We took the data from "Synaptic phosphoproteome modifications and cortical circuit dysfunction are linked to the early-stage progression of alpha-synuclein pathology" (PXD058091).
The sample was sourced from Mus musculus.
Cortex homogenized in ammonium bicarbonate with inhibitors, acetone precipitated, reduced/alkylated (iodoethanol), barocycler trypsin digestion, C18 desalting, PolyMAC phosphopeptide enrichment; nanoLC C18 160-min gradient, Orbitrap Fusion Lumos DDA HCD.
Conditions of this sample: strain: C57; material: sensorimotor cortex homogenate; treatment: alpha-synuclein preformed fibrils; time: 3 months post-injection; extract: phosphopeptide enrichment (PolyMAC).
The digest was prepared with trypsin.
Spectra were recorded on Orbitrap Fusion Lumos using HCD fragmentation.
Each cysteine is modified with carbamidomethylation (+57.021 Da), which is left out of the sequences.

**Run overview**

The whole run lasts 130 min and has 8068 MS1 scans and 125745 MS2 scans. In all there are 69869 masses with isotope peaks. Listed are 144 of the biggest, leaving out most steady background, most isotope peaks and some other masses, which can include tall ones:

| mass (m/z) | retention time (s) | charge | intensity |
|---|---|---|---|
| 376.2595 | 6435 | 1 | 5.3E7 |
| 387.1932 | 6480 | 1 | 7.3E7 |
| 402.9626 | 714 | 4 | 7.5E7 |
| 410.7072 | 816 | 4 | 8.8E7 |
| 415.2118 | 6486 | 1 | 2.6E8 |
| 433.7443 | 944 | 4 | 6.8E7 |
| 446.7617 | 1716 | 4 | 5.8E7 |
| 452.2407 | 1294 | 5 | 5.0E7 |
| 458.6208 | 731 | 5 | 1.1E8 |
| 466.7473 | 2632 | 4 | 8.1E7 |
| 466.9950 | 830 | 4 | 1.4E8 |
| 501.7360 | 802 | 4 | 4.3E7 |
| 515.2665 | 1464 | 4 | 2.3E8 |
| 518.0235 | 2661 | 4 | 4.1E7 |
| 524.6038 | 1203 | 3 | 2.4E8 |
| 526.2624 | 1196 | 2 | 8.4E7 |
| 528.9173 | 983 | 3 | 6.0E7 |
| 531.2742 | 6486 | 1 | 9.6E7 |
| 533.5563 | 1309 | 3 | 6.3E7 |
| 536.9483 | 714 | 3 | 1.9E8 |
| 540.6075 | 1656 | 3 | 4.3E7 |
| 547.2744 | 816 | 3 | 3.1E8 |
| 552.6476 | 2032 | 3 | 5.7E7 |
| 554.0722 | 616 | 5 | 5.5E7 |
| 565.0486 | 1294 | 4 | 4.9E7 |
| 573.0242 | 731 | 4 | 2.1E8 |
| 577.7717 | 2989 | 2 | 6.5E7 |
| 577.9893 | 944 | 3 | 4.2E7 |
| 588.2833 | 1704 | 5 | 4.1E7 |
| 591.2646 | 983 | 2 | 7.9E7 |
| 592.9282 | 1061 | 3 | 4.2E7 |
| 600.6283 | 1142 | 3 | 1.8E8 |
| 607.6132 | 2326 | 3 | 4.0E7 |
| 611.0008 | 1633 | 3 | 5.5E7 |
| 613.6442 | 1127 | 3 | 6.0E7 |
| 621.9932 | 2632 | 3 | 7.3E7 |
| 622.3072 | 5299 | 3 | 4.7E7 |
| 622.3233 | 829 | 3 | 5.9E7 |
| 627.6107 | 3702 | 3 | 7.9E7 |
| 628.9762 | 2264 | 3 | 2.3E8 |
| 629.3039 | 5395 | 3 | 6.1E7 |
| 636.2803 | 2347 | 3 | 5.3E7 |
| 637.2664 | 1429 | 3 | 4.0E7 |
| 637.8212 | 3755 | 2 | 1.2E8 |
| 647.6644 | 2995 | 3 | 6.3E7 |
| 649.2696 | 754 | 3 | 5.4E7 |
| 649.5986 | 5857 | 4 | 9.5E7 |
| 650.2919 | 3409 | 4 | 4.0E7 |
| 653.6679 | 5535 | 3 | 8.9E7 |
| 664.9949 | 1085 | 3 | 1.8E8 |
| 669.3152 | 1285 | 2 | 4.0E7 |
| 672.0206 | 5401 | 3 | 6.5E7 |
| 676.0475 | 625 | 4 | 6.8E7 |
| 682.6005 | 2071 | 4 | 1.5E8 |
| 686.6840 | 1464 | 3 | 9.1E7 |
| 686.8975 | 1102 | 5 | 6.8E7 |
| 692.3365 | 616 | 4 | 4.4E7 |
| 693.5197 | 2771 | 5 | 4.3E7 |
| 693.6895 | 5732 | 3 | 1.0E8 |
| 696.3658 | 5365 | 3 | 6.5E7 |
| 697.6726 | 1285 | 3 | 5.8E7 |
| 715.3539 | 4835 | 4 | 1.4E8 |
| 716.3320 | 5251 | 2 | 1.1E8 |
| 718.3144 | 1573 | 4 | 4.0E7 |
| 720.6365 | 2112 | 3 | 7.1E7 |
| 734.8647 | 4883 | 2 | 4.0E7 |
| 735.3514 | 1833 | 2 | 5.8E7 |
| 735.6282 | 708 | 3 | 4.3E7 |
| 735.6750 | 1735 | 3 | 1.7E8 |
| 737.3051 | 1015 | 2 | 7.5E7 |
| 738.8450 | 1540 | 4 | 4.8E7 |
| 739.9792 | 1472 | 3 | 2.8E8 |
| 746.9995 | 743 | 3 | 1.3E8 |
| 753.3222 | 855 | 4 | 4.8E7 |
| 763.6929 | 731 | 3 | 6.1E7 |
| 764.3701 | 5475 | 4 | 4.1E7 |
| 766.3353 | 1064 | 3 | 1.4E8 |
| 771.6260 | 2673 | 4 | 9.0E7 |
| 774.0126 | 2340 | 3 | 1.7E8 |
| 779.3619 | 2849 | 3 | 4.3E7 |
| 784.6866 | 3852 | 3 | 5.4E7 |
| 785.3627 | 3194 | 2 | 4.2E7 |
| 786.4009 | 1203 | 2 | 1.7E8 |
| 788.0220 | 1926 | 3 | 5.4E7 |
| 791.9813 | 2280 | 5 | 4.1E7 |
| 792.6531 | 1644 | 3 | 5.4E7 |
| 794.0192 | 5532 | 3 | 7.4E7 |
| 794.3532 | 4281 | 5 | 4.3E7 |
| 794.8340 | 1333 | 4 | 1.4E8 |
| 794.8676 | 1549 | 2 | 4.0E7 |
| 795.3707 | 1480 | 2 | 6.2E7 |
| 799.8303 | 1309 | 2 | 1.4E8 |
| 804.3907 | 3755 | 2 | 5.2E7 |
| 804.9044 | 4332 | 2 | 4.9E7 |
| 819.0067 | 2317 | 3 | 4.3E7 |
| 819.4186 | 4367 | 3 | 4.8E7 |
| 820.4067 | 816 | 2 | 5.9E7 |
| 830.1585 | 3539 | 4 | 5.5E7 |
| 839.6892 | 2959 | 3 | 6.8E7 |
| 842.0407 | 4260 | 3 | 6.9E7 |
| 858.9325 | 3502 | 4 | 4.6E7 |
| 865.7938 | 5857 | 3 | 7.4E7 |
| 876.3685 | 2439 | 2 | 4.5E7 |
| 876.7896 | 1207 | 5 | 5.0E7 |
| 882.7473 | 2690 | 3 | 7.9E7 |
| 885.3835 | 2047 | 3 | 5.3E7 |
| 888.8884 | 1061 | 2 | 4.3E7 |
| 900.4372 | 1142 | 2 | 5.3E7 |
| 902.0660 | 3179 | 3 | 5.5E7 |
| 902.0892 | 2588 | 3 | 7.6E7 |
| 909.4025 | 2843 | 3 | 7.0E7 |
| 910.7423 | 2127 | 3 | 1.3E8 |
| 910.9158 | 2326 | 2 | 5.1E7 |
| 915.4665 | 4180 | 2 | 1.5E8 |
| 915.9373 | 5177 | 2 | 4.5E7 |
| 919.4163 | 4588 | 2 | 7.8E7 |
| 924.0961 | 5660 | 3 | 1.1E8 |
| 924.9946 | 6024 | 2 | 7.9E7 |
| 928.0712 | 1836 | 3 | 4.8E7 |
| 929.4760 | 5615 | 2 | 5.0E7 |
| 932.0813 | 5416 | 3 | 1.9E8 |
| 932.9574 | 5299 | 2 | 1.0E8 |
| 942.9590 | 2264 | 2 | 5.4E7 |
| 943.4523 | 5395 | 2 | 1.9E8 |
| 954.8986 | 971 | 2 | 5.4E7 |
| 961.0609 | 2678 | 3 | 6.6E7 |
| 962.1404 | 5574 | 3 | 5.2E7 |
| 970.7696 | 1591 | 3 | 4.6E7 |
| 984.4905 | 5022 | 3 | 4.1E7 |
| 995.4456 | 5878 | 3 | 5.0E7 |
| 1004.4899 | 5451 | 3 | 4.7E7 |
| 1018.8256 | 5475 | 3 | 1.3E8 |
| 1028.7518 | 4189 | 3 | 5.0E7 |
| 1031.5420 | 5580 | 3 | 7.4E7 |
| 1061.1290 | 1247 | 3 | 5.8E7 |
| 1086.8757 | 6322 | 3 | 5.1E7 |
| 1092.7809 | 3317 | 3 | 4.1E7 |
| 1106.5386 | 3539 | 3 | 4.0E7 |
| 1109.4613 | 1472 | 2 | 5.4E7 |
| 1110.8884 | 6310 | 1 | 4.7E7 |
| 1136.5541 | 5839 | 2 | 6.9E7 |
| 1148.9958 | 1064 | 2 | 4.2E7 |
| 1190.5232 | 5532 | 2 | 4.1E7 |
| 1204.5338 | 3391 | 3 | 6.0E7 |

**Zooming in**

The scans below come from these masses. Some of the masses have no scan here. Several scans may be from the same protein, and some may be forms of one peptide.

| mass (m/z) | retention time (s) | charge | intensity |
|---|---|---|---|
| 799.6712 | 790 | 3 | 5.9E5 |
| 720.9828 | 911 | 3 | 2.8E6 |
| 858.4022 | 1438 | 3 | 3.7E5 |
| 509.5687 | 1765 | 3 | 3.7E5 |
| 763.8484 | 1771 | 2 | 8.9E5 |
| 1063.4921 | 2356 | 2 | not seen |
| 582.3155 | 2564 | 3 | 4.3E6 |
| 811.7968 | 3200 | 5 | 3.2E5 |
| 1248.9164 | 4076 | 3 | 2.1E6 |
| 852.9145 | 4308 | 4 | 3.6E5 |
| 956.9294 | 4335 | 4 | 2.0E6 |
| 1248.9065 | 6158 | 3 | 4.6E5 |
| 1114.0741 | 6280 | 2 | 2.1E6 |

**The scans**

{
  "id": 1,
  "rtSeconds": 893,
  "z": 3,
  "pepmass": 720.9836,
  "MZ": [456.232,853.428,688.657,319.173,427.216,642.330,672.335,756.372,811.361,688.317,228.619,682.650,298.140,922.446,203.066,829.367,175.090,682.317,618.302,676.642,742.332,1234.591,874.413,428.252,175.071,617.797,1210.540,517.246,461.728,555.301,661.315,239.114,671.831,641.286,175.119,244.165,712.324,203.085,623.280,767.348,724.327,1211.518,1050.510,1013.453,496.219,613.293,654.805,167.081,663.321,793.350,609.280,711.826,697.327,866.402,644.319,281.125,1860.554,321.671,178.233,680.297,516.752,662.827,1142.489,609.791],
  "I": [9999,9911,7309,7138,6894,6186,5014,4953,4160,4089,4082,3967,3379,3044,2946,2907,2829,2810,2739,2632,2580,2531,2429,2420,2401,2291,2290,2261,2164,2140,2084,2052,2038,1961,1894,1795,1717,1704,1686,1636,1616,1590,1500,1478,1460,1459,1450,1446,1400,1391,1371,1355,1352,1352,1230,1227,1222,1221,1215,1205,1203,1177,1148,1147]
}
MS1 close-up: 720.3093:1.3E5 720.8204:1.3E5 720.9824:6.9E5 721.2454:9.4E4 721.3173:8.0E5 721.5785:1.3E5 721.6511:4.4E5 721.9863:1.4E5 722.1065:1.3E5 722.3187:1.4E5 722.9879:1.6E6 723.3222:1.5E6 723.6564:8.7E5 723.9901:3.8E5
Fragment annotation:
y1 +R: 175.119
y3 +GS: 319.173
y4 +H: 456.232
y4++: 228.619
y5 +V: 555.301
y6 +S: 642.330
y6++: 321.671
y7 +N: 756.372
y8 +P: 853.428
y8++: 427.216
b2 +DS: 203.066
b6: 641.286
b7 +T: 742.332
b8 +S: 829.367
b10 +PS: 1013.453
y9-H3PO4: 922.446
y9-H3PO4++: 461.728
y10-H3PO4: 1050.510
y12-H3PO4: 1234.591
y12-H3PO4++: 617.797
y13-H3PO4++: 661.315
y17-H3PO4++: 874.413
b3-H2O: 298.140
b6-H2O: 623.280
b7-H2O: 724.327
b8-H2O: 811.361
b12-H3PO4: 1210.540
a2: 175.071
a6: 613.293
precursor-H3PO4+++: 688.317
TH internal: 239.114
y12-H3PO4++ iso1: 618.302
precursor-H3PO4+++ iso1: 688.657
Call: DSLSTHTSPSQS[Phospho]PNSVHGSR
Match probability: 99%

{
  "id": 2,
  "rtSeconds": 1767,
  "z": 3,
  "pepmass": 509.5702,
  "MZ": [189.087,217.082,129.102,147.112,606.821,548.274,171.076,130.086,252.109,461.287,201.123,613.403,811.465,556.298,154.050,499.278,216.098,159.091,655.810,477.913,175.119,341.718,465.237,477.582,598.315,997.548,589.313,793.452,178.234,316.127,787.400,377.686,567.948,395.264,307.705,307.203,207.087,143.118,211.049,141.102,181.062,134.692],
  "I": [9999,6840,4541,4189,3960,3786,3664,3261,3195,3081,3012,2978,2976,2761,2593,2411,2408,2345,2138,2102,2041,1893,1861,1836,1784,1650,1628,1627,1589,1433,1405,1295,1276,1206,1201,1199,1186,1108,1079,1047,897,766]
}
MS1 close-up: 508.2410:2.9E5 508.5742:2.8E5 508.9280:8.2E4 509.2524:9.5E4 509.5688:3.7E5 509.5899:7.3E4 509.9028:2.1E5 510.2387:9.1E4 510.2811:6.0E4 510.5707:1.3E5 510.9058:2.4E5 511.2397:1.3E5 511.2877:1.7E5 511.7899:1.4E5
Fragment annotation:
y1 +K: 147.112
y5: 613.403
y5++: 307.203
y10++: 655.810
b2 +SE: 217.082
y1-H2O: 129.102
y1-NH3: 130.086
y6-H3PO4++: 341.718
y7-H3PO4: 811.465
y8-H3PO4: 997.548
y8-H3PO4++: 499.278
y9-H3PO4++: 556.298
y10-H3PO4++: 606.821
a2: 189.087
TN internal: 216.098
WE internal: 316.127
imm. W: 159.091
Call: SETNWES[Phospho]PKQIK
Match probability: 99%

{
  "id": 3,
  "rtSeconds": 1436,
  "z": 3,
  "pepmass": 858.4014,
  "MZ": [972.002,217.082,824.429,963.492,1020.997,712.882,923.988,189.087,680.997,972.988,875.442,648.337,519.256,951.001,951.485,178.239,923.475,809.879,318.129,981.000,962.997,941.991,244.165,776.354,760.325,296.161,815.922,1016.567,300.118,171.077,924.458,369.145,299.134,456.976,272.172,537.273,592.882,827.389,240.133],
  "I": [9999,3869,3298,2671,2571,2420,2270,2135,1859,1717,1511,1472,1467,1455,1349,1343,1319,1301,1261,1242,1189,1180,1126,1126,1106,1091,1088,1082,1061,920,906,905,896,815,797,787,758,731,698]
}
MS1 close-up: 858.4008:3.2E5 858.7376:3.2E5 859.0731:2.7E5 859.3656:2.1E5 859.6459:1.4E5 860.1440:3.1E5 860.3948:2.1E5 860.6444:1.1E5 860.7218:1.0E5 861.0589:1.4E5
Fragment annotation:
y2 +PR: 272.172
y9: 1016.567
y13++: 712.882
y19++: 1020.997
b2 +SE: 217.082
b3 +T: 318.129
y16-H3PO4++: 824.429
y18-H3PO4++: 923.475
y19-H3PO4++: 972.002
b3-H2O: 300.118
a2: 189.087
PPT internal: 296.161
Call: SETSQPPTPGS[Phospho]PSHSPLHSGPRPR
Match probability: 80%
Competing matches: SETSQPPTPGSPSHS[Phospho]PLHSGPRPR (prob. 5%)
Same sequence; the site is what is uncertain.

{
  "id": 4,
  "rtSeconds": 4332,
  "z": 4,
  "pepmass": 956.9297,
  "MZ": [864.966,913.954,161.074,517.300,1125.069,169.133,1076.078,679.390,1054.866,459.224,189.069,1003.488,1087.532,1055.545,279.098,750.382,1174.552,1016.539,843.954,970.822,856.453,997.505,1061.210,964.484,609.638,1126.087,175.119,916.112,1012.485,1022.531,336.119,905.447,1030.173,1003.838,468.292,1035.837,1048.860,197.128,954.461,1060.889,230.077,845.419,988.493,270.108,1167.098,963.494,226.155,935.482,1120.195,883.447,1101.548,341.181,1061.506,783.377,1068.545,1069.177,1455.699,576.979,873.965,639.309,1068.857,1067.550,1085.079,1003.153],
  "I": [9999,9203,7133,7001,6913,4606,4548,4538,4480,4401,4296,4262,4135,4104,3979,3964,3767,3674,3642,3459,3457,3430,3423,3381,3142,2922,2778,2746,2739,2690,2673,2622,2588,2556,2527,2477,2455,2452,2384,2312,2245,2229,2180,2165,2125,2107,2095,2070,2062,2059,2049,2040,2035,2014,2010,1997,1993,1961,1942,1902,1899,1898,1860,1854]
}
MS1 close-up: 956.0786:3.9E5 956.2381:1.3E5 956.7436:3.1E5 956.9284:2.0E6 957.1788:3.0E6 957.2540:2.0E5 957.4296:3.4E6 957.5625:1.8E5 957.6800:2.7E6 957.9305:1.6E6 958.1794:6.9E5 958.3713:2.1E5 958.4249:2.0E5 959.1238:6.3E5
Fragment annotation:
y1 +R: 175.119
y4 +PPV: 468.292
y6 +PN: 679.390
y9++ +PTR: 517.300
y17++: 913.954
y17+++: 609.638
y31+++: 1120.195
b2 +GM: 189.069
y17-H3PO4++: 864.966
y17-NH3++: 905.447
y20-H3PO4++: 1012.485
y22-H3PO4++: 1125.069
a2: 161.074
DGP internal: 270.108
YDG internal: 336.119
PVFD internal: 459.224
Call: GMYDGPVFDLTTT[Phospho]PKGGT[Phospho]PAGSTRGS[Phospho]PTRPNPPVR
Match probability: 35%
Competing matches: GMYDGPVFDLT[Phospho]TTPKGGT[Phospho]PAGSTRGS[Phospho]PTRPNPPVR (prob. 15%); GMYDGPVFDLTT[Phospho]TPKGGT[Phospho]PAGSTRGS[Phospho]PTRPNPPVR (prob. 10%); GMYDGPVFDLTTT[Phospho]PKGGT[Phospho]PAGS[Phospho]TRGSPTRPNPPVR (prob. 10%)
Same sequence; the site is what is uncertain.

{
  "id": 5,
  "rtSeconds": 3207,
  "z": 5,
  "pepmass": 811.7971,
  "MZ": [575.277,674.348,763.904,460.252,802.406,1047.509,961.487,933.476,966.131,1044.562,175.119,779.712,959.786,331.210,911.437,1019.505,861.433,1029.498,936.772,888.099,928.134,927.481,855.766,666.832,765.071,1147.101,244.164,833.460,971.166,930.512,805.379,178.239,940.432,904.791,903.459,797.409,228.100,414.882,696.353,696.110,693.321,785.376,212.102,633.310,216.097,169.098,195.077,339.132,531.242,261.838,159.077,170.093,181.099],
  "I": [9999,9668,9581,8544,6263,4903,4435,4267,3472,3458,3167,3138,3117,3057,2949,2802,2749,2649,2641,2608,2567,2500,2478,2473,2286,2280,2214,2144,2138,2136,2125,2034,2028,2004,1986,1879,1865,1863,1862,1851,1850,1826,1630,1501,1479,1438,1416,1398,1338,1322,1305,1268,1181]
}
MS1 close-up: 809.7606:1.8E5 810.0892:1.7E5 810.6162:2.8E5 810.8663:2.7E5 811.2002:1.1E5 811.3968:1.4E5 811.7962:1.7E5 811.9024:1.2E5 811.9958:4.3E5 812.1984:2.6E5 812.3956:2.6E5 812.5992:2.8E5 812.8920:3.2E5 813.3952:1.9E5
Fragment annotation:
y1 +R: 175.119
y3 +GV: 331.210
y4 +E: 460.252
y5 +D: 575.277
y6 +V: 674.348
y7 +Q: 802.406
y8 +T: 903.459
y10 +SG: 1047.509
b3 +GGT: 216.097
y10-H2O: 1029.498
b11-H3PO4: 911.437
Call: GGTPAGSTRGS[Phospho]PTRPNPPVRNLHQSGFSLSGTQVDEGVR selected as M+1
Match probability: 30%
Competing matches: GGTPAGSTRGS[Phospho]PTRPNPPVRN[Deamidated]LHQSGFSLSGTQVDEGVR (prob. 20%); GGTPAGSTRGS[Phospho]PTRPN[Deamidated]PPVRNLHQSGFSLSGTQVDEGVR (prob. 15%); GGTPAGS[Phospho]TRGSPTRPNPPVRNLHQSGFSLSGTQVDEGVR selected as M+1 (prob. 5%)

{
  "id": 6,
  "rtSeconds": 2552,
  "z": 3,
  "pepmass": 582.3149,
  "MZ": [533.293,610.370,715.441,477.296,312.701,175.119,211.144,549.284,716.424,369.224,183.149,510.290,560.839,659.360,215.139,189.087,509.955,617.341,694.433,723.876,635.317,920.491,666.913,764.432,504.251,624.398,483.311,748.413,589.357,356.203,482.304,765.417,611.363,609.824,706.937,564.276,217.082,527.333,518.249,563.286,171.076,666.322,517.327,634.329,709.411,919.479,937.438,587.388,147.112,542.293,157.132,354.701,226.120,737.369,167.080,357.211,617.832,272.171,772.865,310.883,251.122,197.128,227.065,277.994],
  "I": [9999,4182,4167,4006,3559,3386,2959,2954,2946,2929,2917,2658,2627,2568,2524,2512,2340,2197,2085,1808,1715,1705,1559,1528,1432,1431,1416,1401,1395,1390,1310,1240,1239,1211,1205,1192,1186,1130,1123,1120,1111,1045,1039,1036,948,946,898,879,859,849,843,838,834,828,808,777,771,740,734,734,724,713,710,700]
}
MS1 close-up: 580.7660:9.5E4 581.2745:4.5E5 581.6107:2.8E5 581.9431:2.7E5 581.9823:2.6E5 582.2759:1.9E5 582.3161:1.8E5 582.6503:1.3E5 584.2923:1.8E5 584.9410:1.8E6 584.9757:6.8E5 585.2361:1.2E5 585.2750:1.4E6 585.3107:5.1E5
Fragment annotation:
y1 +R: 175.119
y4 +PVR: 527.333
y5 +P: 624.398
y5++: 312.701
y10++: 609.824
y11++ +V: 659.360
y13++ +PL: 764.432
y13+++: 509.955
b2 +SE: 217.082
y9-H3PO4++: 517.327
y10-H3PO4++: 560.839
y11-H3PO4++: 610.370
y12-H3PO4++: 666.913
y13-H3PO4++: 715.441
b8-H2O: 765.417
a2: 189.087
LVSG internal: 357.211
y13+++ iso1: 510.290
Call: SEPLVSGIRT[Phospho]PPVRR selected as M+1
Match probability: 95%

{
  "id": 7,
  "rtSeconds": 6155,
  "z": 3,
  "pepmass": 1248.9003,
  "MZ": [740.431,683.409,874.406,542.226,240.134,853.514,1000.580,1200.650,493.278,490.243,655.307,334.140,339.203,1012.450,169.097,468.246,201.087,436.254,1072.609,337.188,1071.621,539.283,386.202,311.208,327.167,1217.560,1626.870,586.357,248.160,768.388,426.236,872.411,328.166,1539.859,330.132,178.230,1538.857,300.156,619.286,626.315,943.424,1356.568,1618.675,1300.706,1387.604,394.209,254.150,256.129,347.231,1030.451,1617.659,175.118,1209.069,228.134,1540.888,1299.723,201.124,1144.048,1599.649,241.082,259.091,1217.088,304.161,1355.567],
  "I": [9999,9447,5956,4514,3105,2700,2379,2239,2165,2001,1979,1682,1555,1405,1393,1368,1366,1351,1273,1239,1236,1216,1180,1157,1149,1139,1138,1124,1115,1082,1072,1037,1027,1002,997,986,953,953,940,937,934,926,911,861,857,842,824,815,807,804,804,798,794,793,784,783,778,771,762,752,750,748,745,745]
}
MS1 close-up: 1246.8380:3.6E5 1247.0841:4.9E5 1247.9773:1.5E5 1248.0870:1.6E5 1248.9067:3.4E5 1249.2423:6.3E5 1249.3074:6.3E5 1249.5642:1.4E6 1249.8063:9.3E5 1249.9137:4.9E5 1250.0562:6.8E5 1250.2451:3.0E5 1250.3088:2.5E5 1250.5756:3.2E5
Fragment annotation:
y2 +TK: 248.160
y3 +V: 347.231
y6 +PAA: 586.357
y7 +P: 683.409
y8 +G: 740.431
y9 +L: 853.514
y10 +F: 1000.580
y11 +A: 1071.621
y12 +E: 1200.650
y13 +V: 1299.723
y16 +PAA: 1538.857
b4: 386.202
y4-NH3++: 201.124
b3-H2O: 254.150
PA internal: 169.097
EA internal: 201.087
LN internal: 228.134
PAA internal: 240.134
AVE internal: 300.156
PPAA internal: 337.188
PAAV internal: 339.203
PPAAV internal: 436.254
PAAVE internal: 468.246
PAAVEA internal: 539.283
y16 iso1: 1539.859
Call: ASLNPFDEDDLSS[Phospho]PTEGAIS[Phospho]PAAVEAFLGPPAAVTK
Match probability: 50%
Competing matches: ASLNPFDEDDLS[Phospho]SPTEGAIS[Phospho]PAAVEAFLGPPAAVTK (prob. 15%); ASLNPFDEDDLS[Phospho]S[Phospho]PTEGAISPAAVEAFLGPPAAVTK (prob. 15%)
Same sequence; the site is what is uncertain.

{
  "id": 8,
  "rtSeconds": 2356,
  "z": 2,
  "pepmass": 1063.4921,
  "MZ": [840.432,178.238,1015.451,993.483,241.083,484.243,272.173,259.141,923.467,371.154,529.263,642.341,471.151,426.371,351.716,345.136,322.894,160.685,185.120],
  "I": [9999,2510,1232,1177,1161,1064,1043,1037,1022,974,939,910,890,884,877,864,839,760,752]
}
Fragment annotation:
y7: 840.432
b4: 345.136
b6 +AL: 529.263
b7 +L: 642.341
y2-NH3: 259.141
y8-H3PO4: 923.467
Call: AGTDALLSTSTST[Phospho]PPQQNTR
Match probability: 60%
Competing matches: AGTDALLSTS[Phospho]TSTPPQQNTR (prob. 5%); AGTDALLS[Phospho]TSTSTPPQQNTR (prob. 5%); AGTDALLSTSTS[Phospho]TPPQQNTR (prob. 5%)
Same sequence; the site is what is uncertain.

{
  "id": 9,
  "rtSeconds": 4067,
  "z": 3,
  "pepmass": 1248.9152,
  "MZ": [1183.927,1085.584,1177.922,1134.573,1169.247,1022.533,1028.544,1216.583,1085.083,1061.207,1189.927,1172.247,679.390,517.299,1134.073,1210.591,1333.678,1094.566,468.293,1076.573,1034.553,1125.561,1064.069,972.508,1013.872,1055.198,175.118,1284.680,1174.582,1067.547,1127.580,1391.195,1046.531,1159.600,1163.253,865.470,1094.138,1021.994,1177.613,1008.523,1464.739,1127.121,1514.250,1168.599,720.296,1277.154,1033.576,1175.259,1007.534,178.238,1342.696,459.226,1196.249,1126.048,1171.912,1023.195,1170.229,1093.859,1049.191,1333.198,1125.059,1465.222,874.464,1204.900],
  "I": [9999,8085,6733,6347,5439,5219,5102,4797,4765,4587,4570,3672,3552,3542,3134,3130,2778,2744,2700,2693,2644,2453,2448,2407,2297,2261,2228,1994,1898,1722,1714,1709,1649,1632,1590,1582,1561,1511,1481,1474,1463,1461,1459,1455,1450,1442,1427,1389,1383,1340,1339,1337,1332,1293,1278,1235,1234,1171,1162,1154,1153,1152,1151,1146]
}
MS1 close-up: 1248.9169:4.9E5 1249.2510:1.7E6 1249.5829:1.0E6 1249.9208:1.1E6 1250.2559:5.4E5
Fragment annotation:
y1 +R: 175.118
y4 +PPV: 468.293
y6 +PN: 679.390
y9++ +PTR: 517.299
y22++: 1134.073
b7: 720.296
y20-H3PO4++: 972.508
y22-H3PO4++: 1085.083
y22-H2O++: 1125.059
y22-NH3++: 1125.561
y26-H3PO4++: 1333.198
y22-H3PO4++ iso1: 1085.584
y22++ iso1: 1134.573
Call: GMYDGPVFDLTTT[Phospho]PKGGTPAGSTRGS[Phospho]PTRPNPPVR
Match probability: 35%
Competing matches: GMYDGPVFDLT[Phospho]TTPKGGTPAGSTRGS[Phospho]PTRPNPPVR (prob. 10%)
Same sequence; the site is what is uncertain.

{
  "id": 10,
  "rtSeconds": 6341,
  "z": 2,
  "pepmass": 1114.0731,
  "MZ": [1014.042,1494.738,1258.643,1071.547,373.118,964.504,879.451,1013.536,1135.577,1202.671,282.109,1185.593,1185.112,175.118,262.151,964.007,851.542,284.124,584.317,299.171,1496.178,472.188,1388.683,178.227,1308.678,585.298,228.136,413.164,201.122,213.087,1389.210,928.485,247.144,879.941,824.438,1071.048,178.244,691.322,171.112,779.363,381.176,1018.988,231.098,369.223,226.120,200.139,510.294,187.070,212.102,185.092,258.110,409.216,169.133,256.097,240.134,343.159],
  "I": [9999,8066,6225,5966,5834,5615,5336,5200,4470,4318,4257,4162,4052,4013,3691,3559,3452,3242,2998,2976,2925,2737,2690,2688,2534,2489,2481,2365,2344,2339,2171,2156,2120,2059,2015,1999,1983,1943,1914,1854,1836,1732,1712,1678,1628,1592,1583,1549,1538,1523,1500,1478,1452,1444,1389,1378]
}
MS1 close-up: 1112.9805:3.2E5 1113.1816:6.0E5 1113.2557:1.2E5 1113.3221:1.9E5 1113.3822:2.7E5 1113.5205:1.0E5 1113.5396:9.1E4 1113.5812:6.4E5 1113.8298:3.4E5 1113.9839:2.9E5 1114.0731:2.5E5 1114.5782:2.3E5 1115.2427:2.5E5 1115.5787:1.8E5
Fragment annotation:
y1 +R: 175.118
y2 +S: 262.151
y3 +F: 409.216
y10: 1202.671
b2 +DA: 187.070
b12: 1388.683
y9-H2O: 1071.547
Call: DAQIS[Phospho]VALFLHLLGYPFSR
Match probability: 30%

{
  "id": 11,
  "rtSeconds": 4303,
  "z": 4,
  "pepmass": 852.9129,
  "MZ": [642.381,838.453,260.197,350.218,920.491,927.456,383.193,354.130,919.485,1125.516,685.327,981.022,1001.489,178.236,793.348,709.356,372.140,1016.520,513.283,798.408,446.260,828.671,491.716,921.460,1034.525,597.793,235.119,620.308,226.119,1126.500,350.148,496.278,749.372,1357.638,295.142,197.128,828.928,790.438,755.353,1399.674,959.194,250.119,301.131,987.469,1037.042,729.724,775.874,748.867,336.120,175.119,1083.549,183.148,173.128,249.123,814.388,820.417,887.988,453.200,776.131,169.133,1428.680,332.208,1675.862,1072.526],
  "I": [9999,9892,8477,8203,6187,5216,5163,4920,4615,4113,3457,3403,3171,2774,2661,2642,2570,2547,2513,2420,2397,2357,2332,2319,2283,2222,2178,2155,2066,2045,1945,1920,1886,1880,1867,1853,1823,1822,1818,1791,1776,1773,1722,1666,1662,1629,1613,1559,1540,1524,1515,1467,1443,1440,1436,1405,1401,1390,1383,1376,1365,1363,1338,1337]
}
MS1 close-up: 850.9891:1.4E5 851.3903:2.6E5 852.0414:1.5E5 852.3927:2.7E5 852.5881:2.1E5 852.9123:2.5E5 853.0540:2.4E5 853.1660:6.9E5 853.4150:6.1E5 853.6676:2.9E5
Fragment annotation:
y2 +IK: 260.197
y4 +AD: 446.260
y6 +PV: 642.381
y15++: 838.453
y16++ +V: 887.988
y18++ +GE: 981.022
b3 +VLH: 350.218
b4 +Y: 513.283
b6 +GD: 685.327
b7 +L: 798.408
b8 +E: 927.456
b3-H2O: 332.208
b10-H3PO4: 1125.516
YGD internal: 336.120
PHD internal: 350.148
GEVP internal: 383.193
PVADI internal: 496.278
Call: VLHYGDLEES[Phospho]PQGEVPHDSLQDKLPVADIK
Match probability: 90%

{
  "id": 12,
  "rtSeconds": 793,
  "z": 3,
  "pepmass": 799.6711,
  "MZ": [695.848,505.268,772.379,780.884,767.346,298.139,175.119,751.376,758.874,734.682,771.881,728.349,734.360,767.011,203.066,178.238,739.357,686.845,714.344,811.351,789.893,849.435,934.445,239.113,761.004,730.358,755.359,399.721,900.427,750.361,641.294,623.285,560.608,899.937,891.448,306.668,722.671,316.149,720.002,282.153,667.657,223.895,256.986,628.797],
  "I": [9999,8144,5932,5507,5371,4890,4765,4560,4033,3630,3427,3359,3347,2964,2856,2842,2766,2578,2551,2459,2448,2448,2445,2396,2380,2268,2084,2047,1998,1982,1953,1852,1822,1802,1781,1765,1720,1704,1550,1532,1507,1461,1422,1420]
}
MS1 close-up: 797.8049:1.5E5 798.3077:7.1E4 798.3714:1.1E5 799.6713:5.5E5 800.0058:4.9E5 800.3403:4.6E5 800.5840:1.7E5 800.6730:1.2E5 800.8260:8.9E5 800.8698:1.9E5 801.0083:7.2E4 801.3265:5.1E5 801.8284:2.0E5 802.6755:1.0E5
Fragment annotation:
y1 +R: 175.119
y5++: 306.668
y7++ +SV: 399.721
y9++ +PN: 505.268
b2 +DS: 203.066
b3 +L: 316.149
y13-H3PO4++: 695.848
y15-H3PO4++: 789.893
b3-H2O: 298.139
b8-H3PO4: 811.351
precursor-H3PO4+++: 767.011
precursor-H3PO4+++ iso1: 767.346
Call: DSLST[Phospho]HTSPSQS[Phospho]PNSVHGSRR
Match probability: 25%
Competing matches: DSLS[Phospho]THTSPSQS[Phospho]PNSVHGSRR (prob. 25%); DSLST[Phospho]HTSPS[Phospho]QSPNSVHGSRR (prob. 10%); DSLS[Phospho]THTSPS[Phospho]QSPNSVHGSRR (prob. 10%)
Same sequence; the site is what is uncertain.

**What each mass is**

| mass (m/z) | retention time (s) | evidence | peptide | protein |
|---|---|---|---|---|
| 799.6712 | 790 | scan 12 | DSLST[Phospho]HTSPSQS[Phospho]PNSVHGSRR (only a guess) | Rbsn, if the peptide is right |
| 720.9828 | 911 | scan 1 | DSLSTHTSPSQS[Phospho]PNSVHGSR | Rbsn |
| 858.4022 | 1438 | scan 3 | SETSQPPTPGS[Phospho]PSHSPLHSGPRPR (site uncertain) | Ttbk1 |
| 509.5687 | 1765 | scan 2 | SETNWES[Phospho]PKQIK | Mtdh |
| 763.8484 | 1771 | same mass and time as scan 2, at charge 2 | SETNWES[Phospho]PKQIK | Mtdh |
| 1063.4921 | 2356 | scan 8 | AGTDALLSTSTST[Phospho]PPQQNTR (uncertain) | Ttbk1, if the peptide is right |
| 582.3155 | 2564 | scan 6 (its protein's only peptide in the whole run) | SEPLVSGIRT[Phospho]PPVRR selected as M+1 | Phactr3 (rests on one peptide) |
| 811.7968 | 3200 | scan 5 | GGTPAGSTRGS[Phospho]PTRPNPPVRNLHQSGFSLSGTQVDEGVR selected as M+1 (only a guess) | Dpysl3, if the peptide is right |
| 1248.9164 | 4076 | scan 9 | GMYDGPVFDLTTT[Phospho]PKGGTPAGSTRGS[Phospho]PTRPNPPVR (only a guess) | Dpysl3, if the peptide is right |
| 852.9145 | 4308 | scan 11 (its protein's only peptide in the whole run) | VLHYGDLEES[Phospho]PQGEVPHDSLQDKLPVADIK | Elmo1 (rests on one peptide) |
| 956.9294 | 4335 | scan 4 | GMYDGPVFDLTTT[Phospho]PKGGT[Phospho]PAGSTRGS[Phospho]PTRPNPPVR (only a guess) | Dpysl3, if the peptide is right |
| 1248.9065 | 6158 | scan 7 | ASLNPFDEDDLSS[Phospho]PTEGAIS[Phospho]PAAVEAFLGPPAAVTK (only a guess) | Rbsn, if the peptide is right |
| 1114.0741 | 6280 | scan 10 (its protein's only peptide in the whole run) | DAQIS[Phospho]VALFLHLLGYPFSR (only a guess) | Exd2, if the peptide is right (rests on one peptide) |